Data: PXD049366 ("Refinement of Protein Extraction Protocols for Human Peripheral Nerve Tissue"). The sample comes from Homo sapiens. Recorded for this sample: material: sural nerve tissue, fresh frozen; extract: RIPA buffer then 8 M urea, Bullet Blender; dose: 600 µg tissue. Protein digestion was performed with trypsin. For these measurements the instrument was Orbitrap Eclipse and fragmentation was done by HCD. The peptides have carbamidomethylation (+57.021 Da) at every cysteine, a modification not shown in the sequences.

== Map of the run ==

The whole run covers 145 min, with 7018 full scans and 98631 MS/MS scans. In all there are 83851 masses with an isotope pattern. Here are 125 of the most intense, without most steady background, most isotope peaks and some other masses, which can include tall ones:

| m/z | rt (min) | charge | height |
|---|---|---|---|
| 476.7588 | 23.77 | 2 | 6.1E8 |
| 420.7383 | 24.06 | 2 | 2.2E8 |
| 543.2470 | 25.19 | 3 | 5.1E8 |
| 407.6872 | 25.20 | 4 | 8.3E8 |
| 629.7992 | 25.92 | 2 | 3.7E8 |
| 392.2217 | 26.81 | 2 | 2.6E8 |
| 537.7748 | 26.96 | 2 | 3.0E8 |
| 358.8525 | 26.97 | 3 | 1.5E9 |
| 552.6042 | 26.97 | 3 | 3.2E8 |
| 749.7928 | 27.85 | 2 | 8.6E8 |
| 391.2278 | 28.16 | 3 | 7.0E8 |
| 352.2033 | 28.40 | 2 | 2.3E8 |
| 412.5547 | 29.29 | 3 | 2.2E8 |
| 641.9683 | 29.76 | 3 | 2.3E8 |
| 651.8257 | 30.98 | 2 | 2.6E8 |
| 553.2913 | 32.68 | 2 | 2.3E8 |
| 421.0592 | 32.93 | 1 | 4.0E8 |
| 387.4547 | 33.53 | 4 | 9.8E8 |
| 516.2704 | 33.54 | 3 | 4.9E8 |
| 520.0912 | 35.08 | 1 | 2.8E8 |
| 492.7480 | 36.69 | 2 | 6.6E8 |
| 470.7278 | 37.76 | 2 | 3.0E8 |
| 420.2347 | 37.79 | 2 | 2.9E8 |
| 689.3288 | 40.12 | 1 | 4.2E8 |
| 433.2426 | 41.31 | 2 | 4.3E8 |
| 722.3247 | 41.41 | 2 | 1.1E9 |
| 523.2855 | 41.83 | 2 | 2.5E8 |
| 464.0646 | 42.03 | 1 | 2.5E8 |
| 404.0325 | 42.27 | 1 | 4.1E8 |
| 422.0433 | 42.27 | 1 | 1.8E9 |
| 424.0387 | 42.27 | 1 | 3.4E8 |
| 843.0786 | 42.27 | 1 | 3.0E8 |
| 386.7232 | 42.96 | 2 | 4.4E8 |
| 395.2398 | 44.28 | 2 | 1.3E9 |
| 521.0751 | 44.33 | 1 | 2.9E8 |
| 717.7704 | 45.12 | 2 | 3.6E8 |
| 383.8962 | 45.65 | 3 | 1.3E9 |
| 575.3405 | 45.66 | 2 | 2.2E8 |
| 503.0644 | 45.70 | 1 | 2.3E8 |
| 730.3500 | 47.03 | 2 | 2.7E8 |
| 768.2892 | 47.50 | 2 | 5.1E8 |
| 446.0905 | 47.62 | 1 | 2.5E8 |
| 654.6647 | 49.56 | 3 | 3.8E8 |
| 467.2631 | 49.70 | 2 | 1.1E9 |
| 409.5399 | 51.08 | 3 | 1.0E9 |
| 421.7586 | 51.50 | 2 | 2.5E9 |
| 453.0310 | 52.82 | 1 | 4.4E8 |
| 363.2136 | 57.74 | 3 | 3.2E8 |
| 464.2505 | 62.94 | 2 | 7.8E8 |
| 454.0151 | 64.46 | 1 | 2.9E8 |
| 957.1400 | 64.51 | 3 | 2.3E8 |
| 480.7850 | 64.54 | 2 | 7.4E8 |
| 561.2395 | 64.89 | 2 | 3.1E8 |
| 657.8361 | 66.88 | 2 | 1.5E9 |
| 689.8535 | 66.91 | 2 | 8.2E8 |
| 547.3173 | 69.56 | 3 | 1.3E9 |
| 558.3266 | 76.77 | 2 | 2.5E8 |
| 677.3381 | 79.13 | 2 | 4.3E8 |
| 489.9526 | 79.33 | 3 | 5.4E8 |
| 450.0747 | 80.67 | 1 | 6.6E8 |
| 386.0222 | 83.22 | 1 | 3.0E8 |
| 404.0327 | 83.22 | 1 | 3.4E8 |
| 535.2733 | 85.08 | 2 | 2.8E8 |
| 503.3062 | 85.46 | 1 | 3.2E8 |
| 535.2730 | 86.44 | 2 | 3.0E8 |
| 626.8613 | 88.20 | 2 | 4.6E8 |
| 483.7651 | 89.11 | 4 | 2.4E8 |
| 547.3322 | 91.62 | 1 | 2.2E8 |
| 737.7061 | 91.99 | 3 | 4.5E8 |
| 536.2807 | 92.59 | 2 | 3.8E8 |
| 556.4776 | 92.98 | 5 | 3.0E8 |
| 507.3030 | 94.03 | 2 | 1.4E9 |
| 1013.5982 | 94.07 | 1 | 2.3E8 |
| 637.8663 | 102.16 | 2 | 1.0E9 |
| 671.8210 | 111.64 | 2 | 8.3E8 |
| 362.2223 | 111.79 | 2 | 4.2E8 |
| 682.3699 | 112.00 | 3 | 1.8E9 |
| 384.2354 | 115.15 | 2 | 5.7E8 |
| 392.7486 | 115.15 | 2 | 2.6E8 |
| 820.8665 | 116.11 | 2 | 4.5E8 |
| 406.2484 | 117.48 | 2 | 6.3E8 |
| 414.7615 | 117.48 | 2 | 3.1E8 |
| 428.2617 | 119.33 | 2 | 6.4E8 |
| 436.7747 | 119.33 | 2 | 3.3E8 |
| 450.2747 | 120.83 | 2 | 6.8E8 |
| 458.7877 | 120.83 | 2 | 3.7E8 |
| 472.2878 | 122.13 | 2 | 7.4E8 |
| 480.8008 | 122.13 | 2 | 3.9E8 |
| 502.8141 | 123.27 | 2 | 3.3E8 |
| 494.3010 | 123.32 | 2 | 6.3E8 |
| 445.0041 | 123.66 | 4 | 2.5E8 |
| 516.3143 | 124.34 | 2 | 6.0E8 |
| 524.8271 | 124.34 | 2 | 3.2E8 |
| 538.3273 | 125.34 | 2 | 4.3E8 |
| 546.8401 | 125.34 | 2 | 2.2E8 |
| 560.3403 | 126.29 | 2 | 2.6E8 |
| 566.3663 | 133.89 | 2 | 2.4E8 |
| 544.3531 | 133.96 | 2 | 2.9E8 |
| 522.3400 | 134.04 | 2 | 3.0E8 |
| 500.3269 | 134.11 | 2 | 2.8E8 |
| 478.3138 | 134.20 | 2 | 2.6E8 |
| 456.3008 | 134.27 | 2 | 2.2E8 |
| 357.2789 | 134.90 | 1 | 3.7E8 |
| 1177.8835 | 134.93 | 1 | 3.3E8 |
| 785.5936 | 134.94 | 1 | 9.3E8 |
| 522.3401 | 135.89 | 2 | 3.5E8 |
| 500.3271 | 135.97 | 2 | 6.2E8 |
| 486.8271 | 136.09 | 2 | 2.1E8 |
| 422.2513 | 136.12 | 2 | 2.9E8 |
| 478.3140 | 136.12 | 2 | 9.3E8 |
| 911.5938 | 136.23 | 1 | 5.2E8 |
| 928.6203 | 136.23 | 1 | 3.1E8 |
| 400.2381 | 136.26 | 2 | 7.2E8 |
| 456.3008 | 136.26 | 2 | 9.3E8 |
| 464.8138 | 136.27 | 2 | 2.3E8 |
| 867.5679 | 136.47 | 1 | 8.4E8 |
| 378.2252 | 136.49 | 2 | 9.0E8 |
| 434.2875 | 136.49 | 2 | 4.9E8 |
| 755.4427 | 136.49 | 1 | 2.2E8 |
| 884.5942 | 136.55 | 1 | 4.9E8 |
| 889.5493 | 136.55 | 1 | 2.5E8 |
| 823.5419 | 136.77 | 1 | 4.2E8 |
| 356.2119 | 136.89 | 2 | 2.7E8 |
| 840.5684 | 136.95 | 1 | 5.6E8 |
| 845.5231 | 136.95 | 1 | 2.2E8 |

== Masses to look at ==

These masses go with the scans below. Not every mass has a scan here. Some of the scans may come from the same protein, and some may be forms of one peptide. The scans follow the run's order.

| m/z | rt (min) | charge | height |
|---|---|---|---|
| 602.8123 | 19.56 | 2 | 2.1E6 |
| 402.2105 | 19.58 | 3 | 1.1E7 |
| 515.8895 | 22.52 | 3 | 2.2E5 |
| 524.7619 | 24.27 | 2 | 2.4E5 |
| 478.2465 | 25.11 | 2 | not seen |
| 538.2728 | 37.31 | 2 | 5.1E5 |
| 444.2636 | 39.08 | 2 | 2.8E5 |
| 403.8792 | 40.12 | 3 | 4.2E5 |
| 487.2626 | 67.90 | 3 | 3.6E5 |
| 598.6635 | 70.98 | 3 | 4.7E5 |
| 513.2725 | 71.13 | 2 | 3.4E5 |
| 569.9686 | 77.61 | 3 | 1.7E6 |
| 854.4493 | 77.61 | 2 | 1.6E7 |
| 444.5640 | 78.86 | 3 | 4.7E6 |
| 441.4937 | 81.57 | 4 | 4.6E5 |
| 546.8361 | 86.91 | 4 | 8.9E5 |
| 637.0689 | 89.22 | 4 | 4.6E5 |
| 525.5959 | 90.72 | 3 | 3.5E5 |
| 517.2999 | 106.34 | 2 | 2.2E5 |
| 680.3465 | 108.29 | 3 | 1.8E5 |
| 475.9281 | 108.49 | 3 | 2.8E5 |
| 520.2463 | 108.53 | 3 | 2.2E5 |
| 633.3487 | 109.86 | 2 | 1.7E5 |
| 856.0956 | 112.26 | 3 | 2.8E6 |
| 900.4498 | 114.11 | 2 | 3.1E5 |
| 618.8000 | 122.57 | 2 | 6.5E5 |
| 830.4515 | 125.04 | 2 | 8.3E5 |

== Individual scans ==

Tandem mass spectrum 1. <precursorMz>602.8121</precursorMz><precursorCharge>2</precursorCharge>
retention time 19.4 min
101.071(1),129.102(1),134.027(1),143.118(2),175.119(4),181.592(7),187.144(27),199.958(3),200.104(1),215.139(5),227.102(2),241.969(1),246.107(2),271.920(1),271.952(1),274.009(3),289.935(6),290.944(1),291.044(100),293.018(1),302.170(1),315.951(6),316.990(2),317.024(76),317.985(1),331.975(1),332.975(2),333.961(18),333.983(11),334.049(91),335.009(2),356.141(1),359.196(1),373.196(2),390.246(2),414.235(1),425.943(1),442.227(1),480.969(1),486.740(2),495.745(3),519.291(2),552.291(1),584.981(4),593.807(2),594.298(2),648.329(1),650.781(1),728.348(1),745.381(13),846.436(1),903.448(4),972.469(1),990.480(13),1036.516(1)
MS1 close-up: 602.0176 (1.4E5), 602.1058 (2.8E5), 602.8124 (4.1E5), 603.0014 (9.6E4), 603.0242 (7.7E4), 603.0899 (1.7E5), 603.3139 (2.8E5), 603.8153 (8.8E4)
Putative peptide: TLSGTPEESKR (prob. 99%)
Labelled peaks: {"a2": 187.144, "y6": 745.381, "y9": 990.480, "b2": 215.139, "y1": 175.119, "y8": 903.448, "y9++": 495.745, "y4": 519.291, "prec-H2O++": 593.807, "y3": 390.246, "prec-NH3++": 594.298, "y6++": 373.196, "y9-H2O++": 486.740, "int SGT": 246.107, "b5-H2O": 442.227, "y9-H2O": 972.469, "y6-NH3": 728.348, "b3": 302.170, "y10++": 552.291, "y7": 846.436, "b4": 359.196, "y5": 648.329}

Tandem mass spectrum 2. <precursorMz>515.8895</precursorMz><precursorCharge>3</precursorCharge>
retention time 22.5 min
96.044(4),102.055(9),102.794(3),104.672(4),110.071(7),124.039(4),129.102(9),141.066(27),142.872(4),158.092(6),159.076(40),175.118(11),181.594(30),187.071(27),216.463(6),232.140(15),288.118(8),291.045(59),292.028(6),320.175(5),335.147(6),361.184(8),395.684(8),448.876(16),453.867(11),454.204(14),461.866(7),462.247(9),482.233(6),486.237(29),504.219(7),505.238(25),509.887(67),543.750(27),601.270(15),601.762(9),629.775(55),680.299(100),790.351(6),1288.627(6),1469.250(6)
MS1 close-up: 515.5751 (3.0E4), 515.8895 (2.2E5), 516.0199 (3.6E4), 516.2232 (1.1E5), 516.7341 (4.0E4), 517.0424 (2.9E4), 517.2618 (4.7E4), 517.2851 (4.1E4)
Putative peptide: GETGDDGRD(-h2o)GVGSEGR (prob. 80%)
Labelled peaks: {"y14++": 680.299, "prec-H2O+++": 509.887, "y13++": 629.775, "a2": 159.076, "y10++": 486.237, "y11++": 543.750, "b2": 187.071, "y5": 505.238, "y12++": 601.270, "y2": 232.140, "y14+++ M+1": 454.204, "y14+++": 453.867, "y1": 175.118, "imm(E)": 102.055, "y3": 361.184, "b3": 288.118, "y1-NH3": 158.092}

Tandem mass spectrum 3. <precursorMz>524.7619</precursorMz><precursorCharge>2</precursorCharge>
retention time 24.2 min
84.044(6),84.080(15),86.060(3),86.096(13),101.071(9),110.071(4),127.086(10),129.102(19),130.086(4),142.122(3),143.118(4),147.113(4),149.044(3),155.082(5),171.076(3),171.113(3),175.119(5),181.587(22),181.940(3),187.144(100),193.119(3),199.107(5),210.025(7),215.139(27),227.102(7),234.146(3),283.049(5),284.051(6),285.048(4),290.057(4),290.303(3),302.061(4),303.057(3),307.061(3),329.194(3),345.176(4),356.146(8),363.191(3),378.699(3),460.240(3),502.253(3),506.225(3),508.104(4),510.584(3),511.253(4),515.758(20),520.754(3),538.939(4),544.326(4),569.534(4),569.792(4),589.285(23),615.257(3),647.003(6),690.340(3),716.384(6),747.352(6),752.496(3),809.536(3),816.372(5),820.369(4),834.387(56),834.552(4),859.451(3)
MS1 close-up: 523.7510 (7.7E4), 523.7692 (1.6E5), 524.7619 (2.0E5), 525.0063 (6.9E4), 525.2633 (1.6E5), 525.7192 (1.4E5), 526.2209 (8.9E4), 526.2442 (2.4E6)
Relative to scan 1, this peptide measures about 156.10 Da lighter. Shared peaks include that scan's b2. Moved by the same mass: scan 1's y3 to 234.146 (y2 here), y4 to 363.191 (y3 here), y6 to 589.285 (y5 here), y7 to 690.340 (y6 here), y8 to 747.352 (y7 here).
Putative peptide: TLSGTPEESK (prob. 99%)
Labelled peaks: {"a2": 187.144, "y8": 834.387, "b2": 215.139, "y5": 589.285, "prec-H2O++": 515.758, "y1-H2O": 129.102, "imm(K-NH3)": 84.080, "imm(L/I)": 86.096, "int PEE": 356.146, "int PE": 227.102, "y7": 747.352, "imm(E-H2O)": 84.044, "int TP": 199.107, "y8-H2O": 816.372, "y1-NH3": 130.086, "y1": 147.113, "y3-H2O": 345.176, "y2": 234.146, "b5": 460.240, "int TP-CO": 171.113, "y6": 690.340, "y3": 363.191}

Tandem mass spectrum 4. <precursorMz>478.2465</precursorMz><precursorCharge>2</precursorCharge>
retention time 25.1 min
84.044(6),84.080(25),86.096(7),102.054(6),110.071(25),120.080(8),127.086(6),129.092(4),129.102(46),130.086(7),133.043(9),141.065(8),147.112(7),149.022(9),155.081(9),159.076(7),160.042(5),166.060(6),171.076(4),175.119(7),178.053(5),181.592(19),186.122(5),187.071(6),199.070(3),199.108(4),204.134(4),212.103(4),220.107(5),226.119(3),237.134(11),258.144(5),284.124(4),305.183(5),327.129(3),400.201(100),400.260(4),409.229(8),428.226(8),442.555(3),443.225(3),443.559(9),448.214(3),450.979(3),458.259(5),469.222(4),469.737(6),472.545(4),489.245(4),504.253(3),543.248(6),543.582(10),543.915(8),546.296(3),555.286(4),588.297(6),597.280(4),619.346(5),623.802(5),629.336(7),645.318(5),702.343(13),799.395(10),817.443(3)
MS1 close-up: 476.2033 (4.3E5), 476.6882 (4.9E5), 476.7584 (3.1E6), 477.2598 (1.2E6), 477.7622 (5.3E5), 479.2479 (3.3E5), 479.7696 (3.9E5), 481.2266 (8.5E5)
Putative peptide: GVPGGPGETGK (prob. 99%)
Labelled peaks: {"y9++": 400.201, "a2": 129.102, "imm(K-NH3)": 84.080, "y8": 702.343, "y9": 799.395, "y1": 147.112, "y1-NH3": 130.086, "imm(E)": 102.054, "imm(E-H2O)": 84.044, "prec-NH3++": 469.737, "y6": 588.297, "y7": 645.318, "y3": 305.183, "y2-H2O": 186.122, "int PGG": 212.103, "int PGE": 284.124, "y2": 204.134, "b7-H2O": 504.253}

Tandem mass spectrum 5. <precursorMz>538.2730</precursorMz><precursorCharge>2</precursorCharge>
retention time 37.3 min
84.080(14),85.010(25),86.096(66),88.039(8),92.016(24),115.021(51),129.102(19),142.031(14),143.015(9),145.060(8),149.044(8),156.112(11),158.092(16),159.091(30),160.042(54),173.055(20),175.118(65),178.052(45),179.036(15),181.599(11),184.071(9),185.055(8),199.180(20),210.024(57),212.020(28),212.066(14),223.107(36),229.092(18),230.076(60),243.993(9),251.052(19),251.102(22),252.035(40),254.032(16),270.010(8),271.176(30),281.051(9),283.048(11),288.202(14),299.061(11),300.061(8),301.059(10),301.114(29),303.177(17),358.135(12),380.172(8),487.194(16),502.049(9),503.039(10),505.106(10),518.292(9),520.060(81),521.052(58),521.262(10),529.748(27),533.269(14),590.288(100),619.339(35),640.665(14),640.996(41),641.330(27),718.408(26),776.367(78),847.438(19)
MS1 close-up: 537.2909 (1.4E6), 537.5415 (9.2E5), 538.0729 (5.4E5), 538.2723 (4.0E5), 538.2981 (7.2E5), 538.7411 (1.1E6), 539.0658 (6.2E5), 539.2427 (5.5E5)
Putative peptide: NNEVTTEIR (prob. 99%)
Labelled peaks: {"imm(L/I)": 86.096, "y1": 175.118, "y5": 619.339, "y2-NH3": 271.176, "y6": 718.408, "b2": 229.092, "y1-NH3": 158.092, "b2-NH3": 212.066, "y2": 288.202, "b3": 358.135, "y4": 518.292}

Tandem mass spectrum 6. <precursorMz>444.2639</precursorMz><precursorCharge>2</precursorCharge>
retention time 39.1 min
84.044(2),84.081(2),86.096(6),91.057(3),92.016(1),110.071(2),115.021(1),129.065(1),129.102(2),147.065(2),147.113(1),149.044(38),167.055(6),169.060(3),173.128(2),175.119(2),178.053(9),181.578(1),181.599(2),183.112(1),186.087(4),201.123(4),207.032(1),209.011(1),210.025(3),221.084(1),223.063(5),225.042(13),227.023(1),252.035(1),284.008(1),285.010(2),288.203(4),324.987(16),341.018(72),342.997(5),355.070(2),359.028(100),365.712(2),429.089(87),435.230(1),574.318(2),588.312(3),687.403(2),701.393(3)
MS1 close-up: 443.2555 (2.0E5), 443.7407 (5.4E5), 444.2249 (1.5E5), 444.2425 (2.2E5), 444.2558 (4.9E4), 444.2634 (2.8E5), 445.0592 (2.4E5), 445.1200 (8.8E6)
Putative peptide: VTIAEQVK (prob. 90%)
Labelled peaks: {"imm(L/I)": 86.096, "b2": 201.123, "y1-H2O": 129.102, "y6": 687.403, "imm(K-NH3)": 84.081, "a2": 173.128, "y5": 574.318, "imm(E-H2O)": 84.044, "y1": 147.113, "b2-H2O": 183.112}

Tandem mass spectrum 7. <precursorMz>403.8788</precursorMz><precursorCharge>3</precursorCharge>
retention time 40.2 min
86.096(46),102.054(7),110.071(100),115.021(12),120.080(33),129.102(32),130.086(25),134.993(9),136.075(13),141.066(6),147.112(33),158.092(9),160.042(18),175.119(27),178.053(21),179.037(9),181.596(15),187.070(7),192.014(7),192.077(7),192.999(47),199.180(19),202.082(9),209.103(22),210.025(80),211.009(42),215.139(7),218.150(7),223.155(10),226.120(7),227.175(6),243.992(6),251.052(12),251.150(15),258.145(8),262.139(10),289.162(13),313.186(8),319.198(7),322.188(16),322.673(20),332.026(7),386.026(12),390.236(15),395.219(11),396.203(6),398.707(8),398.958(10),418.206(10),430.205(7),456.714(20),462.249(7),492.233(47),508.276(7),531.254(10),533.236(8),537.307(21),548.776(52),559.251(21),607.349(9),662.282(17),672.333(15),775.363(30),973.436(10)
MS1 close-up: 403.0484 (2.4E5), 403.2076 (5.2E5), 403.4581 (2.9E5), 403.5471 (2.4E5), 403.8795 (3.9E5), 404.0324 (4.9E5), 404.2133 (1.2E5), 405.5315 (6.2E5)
Putative peptide: ILAHLEDENR (prob. 99%)
Labelled peaks: {"imm(H)": 110.071, "y9++": 548.776, "y8++": 492.233, "imm(L/I)": 86.096, "y6": 775.363, "y1": 175.119, "y7++": 456.714, "a2": 199.180, "y5": 662.282, "int LAH": 322.188, "y2": 289.162, "y3": 418.206, "y1-NH3": 158.092, "y4": 533.236, "imm(E)": 102.054, "b2": 227.175}

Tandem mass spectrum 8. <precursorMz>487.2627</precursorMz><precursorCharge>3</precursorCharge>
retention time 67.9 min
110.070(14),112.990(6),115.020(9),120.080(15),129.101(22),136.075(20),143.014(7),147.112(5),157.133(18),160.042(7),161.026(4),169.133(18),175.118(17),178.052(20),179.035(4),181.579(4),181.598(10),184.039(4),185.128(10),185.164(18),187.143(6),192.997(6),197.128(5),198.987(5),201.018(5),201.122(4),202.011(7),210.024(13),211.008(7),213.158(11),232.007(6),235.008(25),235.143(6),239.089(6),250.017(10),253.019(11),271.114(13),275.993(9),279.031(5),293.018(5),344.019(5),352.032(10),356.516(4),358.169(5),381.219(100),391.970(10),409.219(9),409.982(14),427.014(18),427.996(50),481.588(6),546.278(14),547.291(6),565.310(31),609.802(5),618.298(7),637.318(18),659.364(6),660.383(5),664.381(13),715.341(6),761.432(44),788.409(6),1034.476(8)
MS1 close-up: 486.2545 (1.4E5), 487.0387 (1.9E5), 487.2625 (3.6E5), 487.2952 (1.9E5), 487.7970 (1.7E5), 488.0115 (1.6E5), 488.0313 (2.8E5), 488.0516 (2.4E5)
Putative peptide: KLALDMEIHAYR (prob. 90%)
Labelled peaks: {"imm(Y)": 136.075, "y1": 175.118, "y4": 546.278, "imm(H)": 110.070, "y3": 409.219, "y8": 1034.476, "prec-NH3+++": 481.588, "y6": 788.409, "y5": 659.364, "y10++": 609.802}

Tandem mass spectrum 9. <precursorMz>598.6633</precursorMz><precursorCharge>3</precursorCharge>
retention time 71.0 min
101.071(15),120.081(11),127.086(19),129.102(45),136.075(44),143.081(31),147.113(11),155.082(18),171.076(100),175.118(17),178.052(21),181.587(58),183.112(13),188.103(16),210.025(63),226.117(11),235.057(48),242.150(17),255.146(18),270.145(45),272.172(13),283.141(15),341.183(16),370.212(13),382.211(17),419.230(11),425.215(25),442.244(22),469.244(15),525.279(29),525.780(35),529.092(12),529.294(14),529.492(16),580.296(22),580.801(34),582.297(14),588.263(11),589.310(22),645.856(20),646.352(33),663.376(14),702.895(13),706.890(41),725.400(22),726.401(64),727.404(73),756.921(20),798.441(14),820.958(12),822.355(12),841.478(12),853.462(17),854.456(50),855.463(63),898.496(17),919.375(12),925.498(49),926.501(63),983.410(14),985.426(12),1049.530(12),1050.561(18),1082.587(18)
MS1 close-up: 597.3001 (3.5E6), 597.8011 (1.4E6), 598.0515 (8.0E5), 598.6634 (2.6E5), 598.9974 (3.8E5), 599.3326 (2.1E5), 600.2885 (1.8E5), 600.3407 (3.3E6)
Putative peptide: GPQVSGELKGPGVDVNLK (prob. 90%)
Labelled peaks: {"y7-NH3": 727.404, "y1-H2O": 129.102, "y14++": 706.890, "b11++": 525.780, "a2": 127.086, "a3": 255.146, "b11": 1050.561, "b2": 155.082, "y9": 898.496, "b4": 382.211, "b5": 469.244, "b3": 283.141, "imm(Q)": 101.071, "y13++": 663.376, "y8": 841.478, "y1": 147.113}

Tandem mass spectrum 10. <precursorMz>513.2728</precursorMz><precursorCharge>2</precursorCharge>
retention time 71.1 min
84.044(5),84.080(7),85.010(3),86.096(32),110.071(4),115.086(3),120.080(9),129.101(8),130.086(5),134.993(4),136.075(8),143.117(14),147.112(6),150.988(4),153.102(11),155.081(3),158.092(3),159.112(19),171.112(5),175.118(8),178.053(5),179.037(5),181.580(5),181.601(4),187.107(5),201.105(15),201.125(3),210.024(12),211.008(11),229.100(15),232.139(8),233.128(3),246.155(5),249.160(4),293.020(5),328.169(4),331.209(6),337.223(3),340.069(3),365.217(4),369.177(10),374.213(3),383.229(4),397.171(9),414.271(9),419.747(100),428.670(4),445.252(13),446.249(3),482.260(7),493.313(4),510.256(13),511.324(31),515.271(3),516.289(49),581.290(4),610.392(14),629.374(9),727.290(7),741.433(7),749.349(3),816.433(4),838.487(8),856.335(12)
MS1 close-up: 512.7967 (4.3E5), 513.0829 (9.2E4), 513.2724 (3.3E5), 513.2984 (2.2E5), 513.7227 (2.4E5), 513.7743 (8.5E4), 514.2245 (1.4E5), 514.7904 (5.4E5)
Putative peptide: EGD(-h2o)LIAAQAR (prob. 65%) / E(-h2o)GDLIAAQAR (prob. 20%)
Labelled peaks, taking the likeliest candidate: {"y5": 516.289, "imm(L/I)": 86.096, "b5": 510.256, "y4": 445.252, "a4": 369.177, "b4": 397.171, "y6": 629.374, "y1": 175.118, "a5": 482.260, "imm(E-H2O)": 84.044, "y2": 246.155, "b6": 581.290, "y1-NH3": 158.092, "y3": 374.213}

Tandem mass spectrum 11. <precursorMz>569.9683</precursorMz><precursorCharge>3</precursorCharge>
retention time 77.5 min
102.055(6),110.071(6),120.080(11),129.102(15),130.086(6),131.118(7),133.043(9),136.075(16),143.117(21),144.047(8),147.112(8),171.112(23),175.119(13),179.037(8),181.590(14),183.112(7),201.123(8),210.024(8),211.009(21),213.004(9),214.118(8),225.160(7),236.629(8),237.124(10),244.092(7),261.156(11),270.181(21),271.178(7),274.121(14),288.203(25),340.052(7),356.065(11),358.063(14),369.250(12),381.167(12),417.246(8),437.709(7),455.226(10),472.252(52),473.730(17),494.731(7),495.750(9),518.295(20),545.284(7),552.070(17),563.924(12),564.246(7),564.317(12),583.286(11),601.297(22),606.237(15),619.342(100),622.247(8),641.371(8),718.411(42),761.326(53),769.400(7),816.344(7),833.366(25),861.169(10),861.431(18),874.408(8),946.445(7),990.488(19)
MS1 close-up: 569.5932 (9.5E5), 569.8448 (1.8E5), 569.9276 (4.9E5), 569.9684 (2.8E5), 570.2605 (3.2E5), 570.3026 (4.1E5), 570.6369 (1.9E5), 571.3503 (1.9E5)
Relative to scan 5, the neutral mass is about 632.35 Da heavier. Shared peaks include scan 5's y1, y2, y4, y5 and y6. Shifted by that mass: that scan's b3 to 990.488 (b9 here).
Putative peptide: VAVVTYNNEVTTEIR (prob. 99%)
Labelled peaks: {"y5": 619.342, "y8-H2O++": 472.252, "y6": 718.411, "y2": 288.203, "b2": 171.112, "a2": 143.117, "b3": 270.181, "y4": 518.295, "b9": 990.488, "imm(Y)": 136.075, "y1": 175.119, "b4": 369.250, "y3": 417.246, "int VT": 201.123, "y13++": 769.400, "int VT-H2O": 183.112, "int NE": 244.092, "y2-NH3": 271.178, "imm(E)": 102.055}
Probable co-eluting peptide: LCMGSGLNLCEPNNK (3+, m/z 569.59): y1 147.112, y2 261.156, b2 274.121, y5 601.297, b6 606.237, y6 761.326, b8 833.366, y7 874.408, b9 946.445

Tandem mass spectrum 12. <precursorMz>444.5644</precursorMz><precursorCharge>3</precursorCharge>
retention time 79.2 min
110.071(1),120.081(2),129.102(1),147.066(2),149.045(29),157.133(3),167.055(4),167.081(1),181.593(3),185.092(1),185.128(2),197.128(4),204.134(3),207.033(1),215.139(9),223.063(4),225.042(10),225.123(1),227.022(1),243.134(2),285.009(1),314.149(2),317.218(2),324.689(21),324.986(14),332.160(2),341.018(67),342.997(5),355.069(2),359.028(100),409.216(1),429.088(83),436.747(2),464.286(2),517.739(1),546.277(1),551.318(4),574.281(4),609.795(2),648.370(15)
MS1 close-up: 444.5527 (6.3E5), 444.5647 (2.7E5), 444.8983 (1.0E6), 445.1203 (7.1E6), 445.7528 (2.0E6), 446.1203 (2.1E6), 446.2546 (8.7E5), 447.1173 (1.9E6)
Compared with scan 8, this peptide measures about 128.09 Da lighter. The peaks in common include scan 8's y3, y4 and y10++.
Putative peptide: LALDMEIHAYR (prob. 90%)
Labelled peaks: {"y9++": 574.281, "a2": 157.133, "y10++": 609.795, "b2": 185.128, "y4": 546.277, "y8++": 517.739, "imm(H)": 110.071, "y3": 409.216}

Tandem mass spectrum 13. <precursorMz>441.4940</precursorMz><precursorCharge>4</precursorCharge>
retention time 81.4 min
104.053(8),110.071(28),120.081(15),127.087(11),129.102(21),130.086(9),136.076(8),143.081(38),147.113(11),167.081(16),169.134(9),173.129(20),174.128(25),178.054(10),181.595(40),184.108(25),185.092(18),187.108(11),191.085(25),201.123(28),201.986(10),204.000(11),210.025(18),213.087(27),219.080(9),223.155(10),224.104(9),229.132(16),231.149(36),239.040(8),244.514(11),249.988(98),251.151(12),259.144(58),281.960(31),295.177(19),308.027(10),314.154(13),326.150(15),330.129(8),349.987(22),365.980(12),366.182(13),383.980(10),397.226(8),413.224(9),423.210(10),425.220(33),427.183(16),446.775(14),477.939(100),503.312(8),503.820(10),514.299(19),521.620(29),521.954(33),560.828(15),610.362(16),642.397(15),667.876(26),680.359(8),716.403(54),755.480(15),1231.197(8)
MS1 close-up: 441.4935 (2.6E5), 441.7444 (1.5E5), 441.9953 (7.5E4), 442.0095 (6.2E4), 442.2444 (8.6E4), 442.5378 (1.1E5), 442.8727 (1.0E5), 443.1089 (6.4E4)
Putative peptide: ISMPDVDLHLKGPNVK (prob. 99%)
Labelled peaks: {"y13+++": 477.939, "y13++": 716.403, "y14+++ M+1": 521.954, "y14+++": 521.620, "b2": 201.123, "imm(H)": 110.071, "y12++": 667.876, "y1-H2O": 129.102, "a2": 173.129, "y5": 514.299, "int PDVD": 427.183, "y11++": 610.362, "y10++": 560.828, "y6": 642.397, "y7": 755.480, "y8++": 446.775, "b3-H2O": 314.154, "y1": 147.113, "y1-NH3": 130.086, "y15++++": 413.224, "imm(M)": 104.053, "y9++": 503.312, "int DVD": 330.129}

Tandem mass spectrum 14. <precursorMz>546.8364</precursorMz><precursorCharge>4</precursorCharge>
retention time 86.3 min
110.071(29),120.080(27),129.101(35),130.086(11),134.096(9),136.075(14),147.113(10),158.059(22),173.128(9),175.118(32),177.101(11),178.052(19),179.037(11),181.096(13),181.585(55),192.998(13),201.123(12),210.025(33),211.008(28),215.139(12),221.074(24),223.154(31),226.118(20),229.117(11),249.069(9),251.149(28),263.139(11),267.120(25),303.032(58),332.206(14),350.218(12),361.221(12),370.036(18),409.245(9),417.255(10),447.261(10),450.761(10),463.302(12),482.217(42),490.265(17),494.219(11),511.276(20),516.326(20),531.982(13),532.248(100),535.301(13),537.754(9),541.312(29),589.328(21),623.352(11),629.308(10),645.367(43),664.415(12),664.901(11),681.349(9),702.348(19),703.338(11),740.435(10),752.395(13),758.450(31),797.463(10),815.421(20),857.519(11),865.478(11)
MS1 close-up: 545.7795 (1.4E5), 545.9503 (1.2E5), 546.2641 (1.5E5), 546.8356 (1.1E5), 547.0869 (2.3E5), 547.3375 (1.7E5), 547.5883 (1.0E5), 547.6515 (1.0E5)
Putative peptide: HIVLKPPTIVTQVIEVNKR (prob. 99%)
Labelled peaks: {"y5": 645.367, "y1": 175.118, "a2": 223.154, "y6": 758.450, "imm(H)": 110.071, "b2": 251.149, "y4": 516.326, "b3-H2O": 332.206, "y14+++": 531.982, "y9-NH3++": 535.301, "b12++": 664.415, "b3": 350.218, "b4": 463.302, "y7": 857.519, "y3": 417.255, "y14++": 797.463, "y6-H2O": 740.435, "int PPTI": 409.245}

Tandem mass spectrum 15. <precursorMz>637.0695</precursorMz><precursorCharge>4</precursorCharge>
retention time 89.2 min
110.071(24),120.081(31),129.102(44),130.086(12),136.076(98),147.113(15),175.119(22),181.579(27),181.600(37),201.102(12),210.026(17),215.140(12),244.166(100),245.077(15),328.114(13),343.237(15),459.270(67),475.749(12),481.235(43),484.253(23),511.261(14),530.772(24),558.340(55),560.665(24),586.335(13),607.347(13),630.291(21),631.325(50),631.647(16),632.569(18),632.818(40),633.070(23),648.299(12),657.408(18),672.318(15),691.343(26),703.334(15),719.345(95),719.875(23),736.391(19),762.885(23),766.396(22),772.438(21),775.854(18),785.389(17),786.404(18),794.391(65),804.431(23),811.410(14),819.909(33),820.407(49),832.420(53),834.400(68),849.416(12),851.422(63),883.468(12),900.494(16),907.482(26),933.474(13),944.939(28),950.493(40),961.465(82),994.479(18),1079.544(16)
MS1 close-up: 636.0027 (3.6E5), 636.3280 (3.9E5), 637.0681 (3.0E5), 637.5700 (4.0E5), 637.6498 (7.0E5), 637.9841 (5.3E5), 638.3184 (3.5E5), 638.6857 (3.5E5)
Putative peptide: TRPEFYLNSYMN(deam)KQDVVNAVR (prob. 85%)
Labelled peaks: {"imm(Y)": 136.076, "y4": 459.270, "b6": 794.391, "y5": 558.340, "b5": 631.325, "y14++ M+1": 820.407, "prec-NH3++++": 632.818, "y14++": 819.909, "imm(F)": 120.081, "b15++": 944.939, "b7": 907.482, "b4": 484.253, "prec-NH3++++ M+1": 633.070, "y13++": 762.885, "a6": 766.396, "y1": 175.119, "y7": 772.438, "b15+++": 630.291, "y6": 657.408, "b16++": 994.479, "prec-H2O++++": 632.569, "y8": 900.494, "b8++": 511.261, "y8-NH3": 883.468}

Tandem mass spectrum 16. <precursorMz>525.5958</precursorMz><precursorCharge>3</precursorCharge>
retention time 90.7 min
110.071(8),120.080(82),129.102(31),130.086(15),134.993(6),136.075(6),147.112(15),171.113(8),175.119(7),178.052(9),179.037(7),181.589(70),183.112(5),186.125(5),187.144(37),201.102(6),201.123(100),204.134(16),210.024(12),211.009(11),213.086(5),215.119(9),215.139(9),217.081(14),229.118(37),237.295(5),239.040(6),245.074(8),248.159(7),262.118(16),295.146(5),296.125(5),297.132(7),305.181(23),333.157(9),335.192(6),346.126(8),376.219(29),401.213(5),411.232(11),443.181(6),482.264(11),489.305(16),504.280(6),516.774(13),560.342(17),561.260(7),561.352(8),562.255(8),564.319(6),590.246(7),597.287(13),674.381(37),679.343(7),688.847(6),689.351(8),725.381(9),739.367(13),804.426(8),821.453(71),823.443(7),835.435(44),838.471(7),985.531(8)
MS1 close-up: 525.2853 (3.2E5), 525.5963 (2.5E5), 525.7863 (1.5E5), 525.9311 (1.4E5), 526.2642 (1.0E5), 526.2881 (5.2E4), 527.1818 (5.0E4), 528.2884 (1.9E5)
Putative peptide: PTDEFFLKDFSTK (prob. 99%)
Labelled peaks: {"imm(F)": 120.080, "y7-NH3": 821.453, "y1-H2O": 129.102, "y1-NH3": 130.086, "y1": 147.112, "y12++": 739.367, "y5": 597.287, "y4": 482.264, "y6": 725.381, "int TDE": 346.126, "y11++ M+1": 689.351, "a2": 171.113, "y8": 985.531, "y7": 838.471, "y2": 248.159, "b5": 590.246, "int FLKD": 504.280, "y11++": 688.847, "y3": 335.192, "b4": 443.181, "b3-H2O": 296.125}

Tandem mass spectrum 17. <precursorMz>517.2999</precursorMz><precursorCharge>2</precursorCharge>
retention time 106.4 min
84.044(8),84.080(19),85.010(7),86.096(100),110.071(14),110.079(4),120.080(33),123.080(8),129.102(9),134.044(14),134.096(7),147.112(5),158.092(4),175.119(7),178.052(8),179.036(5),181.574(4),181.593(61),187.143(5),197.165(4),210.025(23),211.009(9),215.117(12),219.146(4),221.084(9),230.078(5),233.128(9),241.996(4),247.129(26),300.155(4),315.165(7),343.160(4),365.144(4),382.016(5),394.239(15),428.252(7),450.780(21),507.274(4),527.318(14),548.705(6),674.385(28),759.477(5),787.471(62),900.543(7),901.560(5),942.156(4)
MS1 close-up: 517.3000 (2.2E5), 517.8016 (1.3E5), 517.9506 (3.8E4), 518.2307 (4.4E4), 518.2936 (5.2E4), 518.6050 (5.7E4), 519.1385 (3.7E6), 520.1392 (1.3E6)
Putative peptide: KADIVFLLD (prob. 99%)
Labelled peaks: {"imm(L/I)": 86.096, "b7": 787.471, "imm(F)": 120.080, "b6": 674.385, "y2": 247.129, "b8++": 450.780, "imm(K-NH3)": 84.080, "b7++": 394.239, "b5": 527.318, "y1": 134.044, "b4": 428.252, "b3": 315.165, "b8": 900.543, "a7": 759.477, "y4": 507.274, "int ADI": 300.155}

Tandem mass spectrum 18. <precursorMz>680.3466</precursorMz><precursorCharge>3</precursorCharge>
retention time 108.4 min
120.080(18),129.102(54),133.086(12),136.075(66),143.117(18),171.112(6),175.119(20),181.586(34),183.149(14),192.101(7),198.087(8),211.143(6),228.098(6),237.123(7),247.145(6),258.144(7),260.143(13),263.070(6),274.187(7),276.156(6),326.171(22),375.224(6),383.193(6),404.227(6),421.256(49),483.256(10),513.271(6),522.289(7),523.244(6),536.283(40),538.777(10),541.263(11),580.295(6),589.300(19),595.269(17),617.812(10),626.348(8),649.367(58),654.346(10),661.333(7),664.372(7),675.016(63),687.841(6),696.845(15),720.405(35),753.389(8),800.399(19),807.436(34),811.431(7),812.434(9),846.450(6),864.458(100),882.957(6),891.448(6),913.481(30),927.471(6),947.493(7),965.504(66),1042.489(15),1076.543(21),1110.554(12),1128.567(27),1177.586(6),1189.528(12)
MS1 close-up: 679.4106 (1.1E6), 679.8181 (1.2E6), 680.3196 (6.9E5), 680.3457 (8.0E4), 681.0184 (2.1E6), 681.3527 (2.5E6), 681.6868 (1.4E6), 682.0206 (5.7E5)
Putative peptide: none found

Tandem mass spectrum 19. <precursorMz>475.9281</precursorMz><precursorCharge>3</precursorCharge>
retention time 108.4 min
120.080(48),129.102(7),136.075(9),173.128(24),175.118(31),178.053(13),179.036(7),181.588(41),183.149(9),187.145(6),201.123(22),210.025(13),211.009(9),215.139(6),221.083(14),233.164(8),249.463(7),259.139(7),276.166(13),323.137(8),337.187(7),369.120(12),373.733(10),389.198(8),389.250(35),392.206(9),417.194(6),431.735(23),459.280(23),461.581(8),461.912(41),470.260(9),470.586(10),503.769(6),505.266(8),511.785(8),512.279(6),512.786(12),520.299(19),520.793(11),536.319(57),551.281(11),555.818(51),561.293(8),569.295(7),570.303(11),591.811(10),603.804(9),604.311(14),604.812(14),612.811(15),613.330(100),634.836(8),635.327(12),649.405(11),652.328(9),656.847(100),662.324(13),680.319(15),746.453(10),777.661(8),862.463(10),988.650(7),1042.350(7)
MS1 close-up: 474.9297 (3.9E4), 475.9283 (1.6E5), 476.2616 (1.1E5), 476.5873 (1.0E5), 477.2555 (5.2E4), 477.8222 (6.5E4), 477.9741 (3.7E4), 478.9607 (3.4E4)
Putative peptide: no confident match

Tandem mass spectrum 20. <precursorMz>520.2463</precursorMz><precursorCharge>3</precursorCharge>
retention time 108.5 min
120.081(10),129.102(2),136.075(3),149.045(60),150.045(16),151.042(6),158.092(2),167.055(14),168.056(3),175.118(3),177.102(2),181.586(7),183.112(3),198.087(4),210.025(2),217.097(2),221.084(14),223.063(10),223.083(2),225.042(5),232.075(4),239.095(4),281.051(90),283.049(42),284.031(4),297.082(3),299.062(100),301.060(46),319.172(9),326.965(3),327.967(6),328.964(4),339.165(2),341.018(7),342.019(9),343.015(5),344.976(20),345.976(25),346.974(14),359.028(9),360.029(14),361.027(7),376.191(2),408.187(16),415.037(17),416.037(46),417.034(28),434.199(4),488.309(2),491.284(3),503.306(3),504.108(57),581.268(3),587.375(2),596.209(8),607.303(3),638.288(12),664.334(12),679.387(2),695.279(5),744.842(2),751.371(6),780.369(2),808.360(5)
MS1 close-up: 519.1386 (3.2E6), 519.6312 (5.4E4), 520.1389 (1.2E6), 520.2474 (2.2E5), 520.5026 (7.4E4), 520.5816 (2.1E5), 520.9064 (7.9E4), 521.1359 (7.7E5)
Putative peptide: ACNLDVILGFDGSR with a sodium ion in place of a proton (+21.982 Da) (unlocalised) (prob. 40%)
Labelled peaks: {"y6": 638.288, "y12++": 664.334, "imm(F)": 120.081, "y3": 319.172, "b5": 596.209, "y7": 751.371, "b7": 808.360, "b6": 695.279, "b2": 232.075, "y4": 434.199, "y1": 175.118, "y5": 581.268, "a7": 780.369, "y1-NH3": 158.092, "y7++": 376.191}

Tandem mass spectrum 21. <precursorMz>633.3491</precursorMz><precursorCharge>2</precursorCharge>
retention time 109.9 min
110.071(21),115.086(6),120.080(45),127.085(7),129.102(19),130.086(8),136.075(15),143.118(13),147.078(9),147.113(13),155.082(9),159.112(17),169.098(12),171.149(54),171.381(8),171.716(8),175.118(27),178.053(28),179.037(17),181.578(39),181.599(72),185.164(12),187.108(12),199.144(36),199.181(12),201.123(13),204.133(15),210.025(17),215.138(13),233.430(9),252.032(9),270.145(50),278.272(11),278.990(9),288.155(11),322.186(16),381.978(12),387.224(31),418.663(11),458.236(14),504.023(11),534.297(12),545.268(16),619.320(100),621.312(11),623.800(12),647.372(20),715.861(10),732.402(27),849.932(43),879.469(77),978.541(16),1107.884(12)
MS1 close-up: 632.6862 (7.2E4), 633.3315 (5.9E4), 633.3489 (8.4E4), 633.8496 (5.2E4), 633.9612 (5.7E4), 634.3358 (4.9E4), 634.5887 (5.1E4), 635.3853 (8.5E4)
Putative peptide: SSLVFIPAEFR (prob. 99%)
Labelled peaks: {"y5": 619.320, "y7": 879.469, "b3-H2O": 270.145, "imm(F)": 120.080, "b4": 387.224, "y1": 175.118, "y6": 732.402, "b6": 647.372, "y2": 322.186, "y8": 978.541, "b5": 534.297, "b3": 288.155, "a2": 147.078}

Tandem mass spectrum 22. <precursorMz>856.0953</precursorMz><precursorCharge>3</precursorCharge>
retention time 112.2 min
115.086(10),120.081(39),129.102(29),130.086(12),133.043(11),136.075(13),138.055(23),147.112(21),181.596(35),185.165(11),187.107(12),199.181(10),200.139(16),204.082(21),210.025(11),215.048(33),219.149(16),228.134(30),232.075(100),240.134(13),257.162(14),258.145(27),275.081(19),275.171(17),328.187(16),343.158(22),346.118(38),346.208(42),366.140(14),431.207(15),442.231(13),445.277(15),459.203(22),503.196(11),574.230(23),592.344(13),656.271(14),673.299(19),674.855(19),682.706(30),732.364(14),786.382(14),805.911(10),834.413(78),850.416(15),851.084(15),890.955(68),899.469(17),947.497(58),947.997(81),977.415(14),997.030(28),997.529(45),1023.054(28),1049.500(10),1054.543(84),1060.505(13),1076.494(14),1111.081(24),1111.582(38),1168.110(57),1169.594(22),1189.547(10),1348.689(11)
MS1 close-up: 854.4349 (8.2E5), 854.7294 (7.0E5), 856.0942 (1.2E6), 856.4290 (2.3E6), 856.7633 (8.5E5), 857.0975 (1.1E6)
Putative peptide: ACNLDVILGFDGSRDQNVFVAQK (prob. 99%)
Labelled peaks: {"b2": 232.075, "y19++": 1054.543, "y17++ M+1": 947.997, "y15++": 834.413, "y16++": 890.955, "y17++": 947.497, "y21++": 1168.110, "y18++ M+1": 997.529, "y3": 346.208, "imm(F)": 120.081, "b3": 346.118, "y20++ M+1": 1111.582, "int NL": 228.134, "y1-H2O": 129.102, "y18++": 997.030, "y2-NH3": 258.145, "y20++": 1111.081, "b5": 574.230, "b4": 459.203, "y1": 147.112, "a2": 204.082, "b6": 673.299, "y12++": 674.855, "int CN": 275.081, "b8": 899.469, "y2": 275.171, "int LDV": 328.187, "int NL-CO": 200.139, "y4": 445.277, "prec-NH3+++": 850.416, "a4": 431.207, "y2-H2O": 257.162, "b6-NH3": 656.271, "y13++": 732.364, "b7": 786.382, "int NLDV": 442.231, "y5": 592.344, "y1-NH3": 130.086, "imm(C(cam))": 133.043, "y12": 1348.689, "int CNLD": 503.196, "y14++": 805.911}

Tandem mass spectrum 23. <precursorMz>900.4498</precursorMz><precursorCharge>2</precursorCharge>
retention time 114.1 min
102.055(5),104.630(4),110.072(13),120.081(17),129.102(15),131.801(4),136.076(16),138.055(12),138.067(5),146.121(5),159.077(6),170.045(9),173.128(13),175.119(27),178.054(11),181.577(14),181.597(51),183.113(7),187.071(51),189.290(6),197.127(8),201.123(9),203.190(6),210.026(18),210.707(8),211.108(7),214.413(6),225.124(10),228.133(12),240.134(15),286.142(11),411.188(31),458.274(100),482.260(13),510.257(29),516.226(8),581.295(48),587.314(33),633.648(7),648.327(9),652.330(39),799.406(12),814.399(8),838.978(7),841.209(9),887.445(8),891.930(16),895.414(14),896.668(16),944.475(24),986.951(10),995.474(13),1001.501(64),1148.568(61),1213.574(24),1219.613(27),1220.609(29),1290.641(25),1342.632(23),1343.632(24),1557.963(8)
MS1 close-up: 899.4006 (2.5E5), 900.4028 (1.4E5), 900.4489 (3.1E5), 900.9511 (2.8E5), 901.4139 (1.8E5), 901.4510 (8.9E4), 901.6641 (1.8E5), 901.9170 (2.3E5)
Putative peptide: (pyro)-QLGEVAAFGGSNVEPSVR (prob. 99%)
Labelled peaks: {"y4": 458.274, "y10": 1001.501, "y11": 1148.568, "int GE": 187.071, "b6": 581.295, "b7": 652.330, "y5": 587.314, "b4": 411.188, "y12 M+1": 1220.609, "b5": 510.257, "y12": 1219.613, "y1": 175.119, "y13": 1290.641, "b13": 1213.574, "y9": 944.475, "b14 M+1": 1343.632, "b14": 1342.632, "imm(F)": 120.081, "prec-NH3++": 891.930, "a5": 482.260, "b8": 799.406, "int GEV": 286.142, "b2": 225.124, "y8": 887.445, "a2": 197.127, "int GE-CO": 159.077, "imm(E)": 102.055}

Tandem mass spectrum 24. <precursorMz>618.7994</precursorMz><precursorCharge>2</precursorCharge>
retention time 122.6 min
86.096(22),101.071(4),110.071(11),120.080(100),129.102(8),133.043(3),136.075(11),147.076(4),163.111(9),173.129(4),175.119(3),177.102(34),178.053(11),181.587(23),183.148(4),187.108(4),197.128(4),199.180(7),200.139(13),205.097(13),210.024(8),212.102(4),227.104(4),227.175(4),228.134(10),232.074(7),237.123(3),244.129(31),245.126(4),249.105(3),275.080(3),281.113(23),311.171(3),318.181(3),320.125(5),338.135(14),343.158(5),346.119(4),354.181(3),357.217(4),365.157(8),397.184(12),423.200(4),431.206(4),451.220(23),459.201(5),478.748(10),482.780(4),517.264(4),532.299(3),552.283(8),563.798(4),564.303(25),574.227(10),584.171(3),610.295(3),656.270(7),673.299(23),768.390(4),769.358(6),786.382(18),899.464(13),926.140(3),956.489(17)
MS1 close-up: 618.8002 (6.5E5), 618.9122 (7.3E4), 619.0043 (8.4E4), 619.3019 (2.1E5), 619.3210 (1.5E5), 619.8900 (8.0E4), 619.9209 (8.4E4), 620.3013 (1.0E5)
Compared with scan 22, the neutral mass is about 1329.68 Da lighter. Shared peaks include that scan's b2, b3, b4, b5, b6, b7 and b8.
Putative peptide: ACNLDVILGFD (prob. 99%)
Labelled peaks: {"imm(F)": 120.080, "int GF-CO": 177.102, "y5": 564.303, "b6": 673.299, "y4": 451.220, "y2": 281.113, "imm(L/I)": 86.096, "b7": 786.382, "b9": 956.489, "y3": 338.135, "int NL-CO": 200.139, "b8": 899.464, "int GF": 205.097, "int NL": 228.134, "b5": 574.227, "b2": 232.074, "b6-NH3": 656.270, "int IL-CO": 199.180, "b7-NH3": 769.358, "b4": 459.201, "y3-H2O": 320.125, "b3": 346.119, "int IL": 227.175, "a4": 431.206, "int CN": 275.080, "int LGF": 318.181, "imm(C(cam))": 133.043, "prec-NH3++": 610.295}

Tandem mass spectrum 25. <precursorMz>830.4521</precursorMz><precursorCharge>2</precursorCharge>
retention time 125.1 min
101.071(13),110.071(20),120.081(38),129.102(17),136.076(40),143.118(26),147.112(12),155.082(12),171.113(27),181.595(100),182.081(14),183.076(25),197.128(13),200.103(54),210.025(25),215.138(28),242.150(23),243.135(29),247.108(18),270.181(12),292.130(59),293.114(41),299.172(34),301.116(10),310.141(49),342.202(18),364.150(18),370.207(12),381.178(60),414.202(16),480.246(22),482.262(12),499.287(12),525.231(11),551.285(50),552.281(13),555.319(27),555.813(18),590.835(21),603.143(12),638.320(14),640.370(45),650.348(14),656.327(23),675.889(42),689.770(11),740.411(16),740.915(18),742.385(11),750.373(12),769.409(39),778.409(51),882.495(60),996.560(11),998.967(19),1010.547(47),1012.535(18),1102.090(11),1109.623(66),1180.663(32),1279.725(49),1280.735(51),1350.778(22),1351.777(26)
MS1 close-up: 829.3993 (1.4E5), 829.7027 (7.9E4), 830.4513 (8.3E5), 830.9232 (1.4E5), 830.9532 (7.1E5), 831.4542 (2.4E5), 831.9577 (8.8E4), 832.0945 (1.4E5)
Putative peptide: LEIGQDLIQVAVAQY (prob. 99%)
Labelled peaks: {"b10": 1109.623, "y3": 381.178, "b8": 882.495, "y2-H2O": 292.130, "int AQ": 200.103, "y7": 778.409, "b12 M+1": 1280.735, "y5": 551.285, "y2": 310.141, "b12": 1279.725, "b9": 1010.547, "y2-NH3": 293.114, "imm(Y)": 136.076, "b7": 769.409, "int IGQ": 299.172, "b11": 1180.663, "b2": 243.135, "a2": 215.138, "int IG": 171.113, "int IG-CO": 143.118, "b13 M+1": 1351.777, "b6": 656.327, "int IQ": 242.150, "y4": 480.246, "b13": 1350.778, "y3-NH3": 364.150, "int DLI": 342.202, "int IGQD": 414.202, "b6-H2O": 638.320, "y6": 650.348, "y1": 182.081, "imm(Q)": 101.071, "int AVAQ": 370.207, "int VAV": 270.181, "int GQD": 301.116}

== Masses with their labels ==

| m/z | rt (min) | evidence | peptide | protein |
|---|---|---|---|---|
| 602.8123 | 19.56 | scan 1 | TLSGTPEESKR | a variant or close relative of COL6A3 |
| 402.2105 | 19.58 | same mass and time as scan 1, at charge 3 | TLSGTPEESKR | a variant or close relative of COL6A3 |
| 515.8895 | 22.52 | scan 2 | GETGDDGRD(-h2o)GVGSEGR (uncertain) | COL6A3, if the peptide is right |
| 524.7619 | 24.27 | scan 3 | TLSGTPEESK | a variant or close relative of COL6A3 |
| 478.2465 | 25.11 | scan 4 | GVPGGPGETGK | COL6A3 |
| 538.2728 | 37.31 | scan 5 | NNEVTTEIR | COL6A3 |
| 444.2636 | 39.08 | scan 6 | VTIAEQVK | DRP2 |
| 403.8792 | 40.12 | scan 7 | ILAHLEDENR | DRP2 |
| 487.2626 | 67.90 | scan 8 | KLALDMEIHAYR | LMNA |
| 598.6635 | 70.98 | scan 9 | GPQVSGELKGPGVDVNLK | AHNAK |
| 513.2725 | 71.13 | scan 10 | EGD(-h2o)LIAAQAR (site uncertain) | LMNA |
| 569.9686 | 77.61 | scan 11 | VAVVTYNNEVTTEIR | COL6A3 |
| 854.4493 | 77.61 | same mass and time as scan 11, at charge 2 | VAVVTYNNEVTTEIR | COL6A3 |
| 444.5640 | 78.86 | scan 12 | LALDMEIHAYR | LMNA |
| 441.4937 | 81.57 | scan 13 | ISMPDVDLHLKGPNVK | AHNAK |
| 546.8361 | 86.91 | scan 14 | HIVLKPPTIVTQVIEVNKR | COL6A3 |
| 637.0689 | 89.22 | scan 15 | TRPEFYLNSYMN(deam)KQDVVNAVR | COL6A3 |
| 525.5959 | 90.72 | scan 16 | PTDEFFLKDFSTK | COL6A3 |
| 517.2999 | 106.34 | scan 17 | KADIVFLLD | COL6A3 |
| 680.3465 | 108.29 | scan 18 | unassigned | - |
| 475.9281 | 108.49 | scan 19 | unassigned | - |
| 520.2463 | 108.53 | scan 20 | ACNLDVILGFDGSR plus a sodium ion in place of a proton (+21.982 Da), site not determined (only a guess) | COL6A3, if the peptide is right |
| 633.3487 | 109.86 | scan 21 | SSLVFIPAEFR | COL6A3 |
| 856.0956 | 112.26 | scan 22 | ACNLDVILGFDGSRDQNVFVAQK | COL6A3 |
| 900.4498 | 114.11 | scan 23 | (pyro)-QLGEVAAFGGSNVEPSVR | DRP2 |
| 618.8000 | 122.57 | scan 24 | ACNLDVILGFD | COL6A3 |
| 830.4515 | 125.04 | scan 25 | LEIGQDLIQVAVAQY | COL6A3 |

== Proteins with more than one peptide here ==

- Scans 1, 3, 4, 5, 11, 14, 15, 16, 17, 21, 22, 24 and 25: 13 peptides of Collagen alpha-3(VI) chain (COL6A3, P12111) or of its close relatives. Scans 2 and 20 may belong here too.
- Scans 6, 7 and 23: 3 peptides of Dystrophin-related protein 2 (DRP2, Q13474). These scans cover residues 544-561, 598-605 and 788-797 of its 957 residues.
- Scans 8, 10 and 12: 3 peptides of Prelamin-A/C (LMNA, P02545). These scans cover residues 124-133 and 366-377 of its 664 residues.
- Scans 9 and 13: 2 peptides of Neuroblast differentiation-associated protein AHNAK (AHNAK, Q09666). These scans cover residues 818-833 and 5426-5443 of its 5890 residues.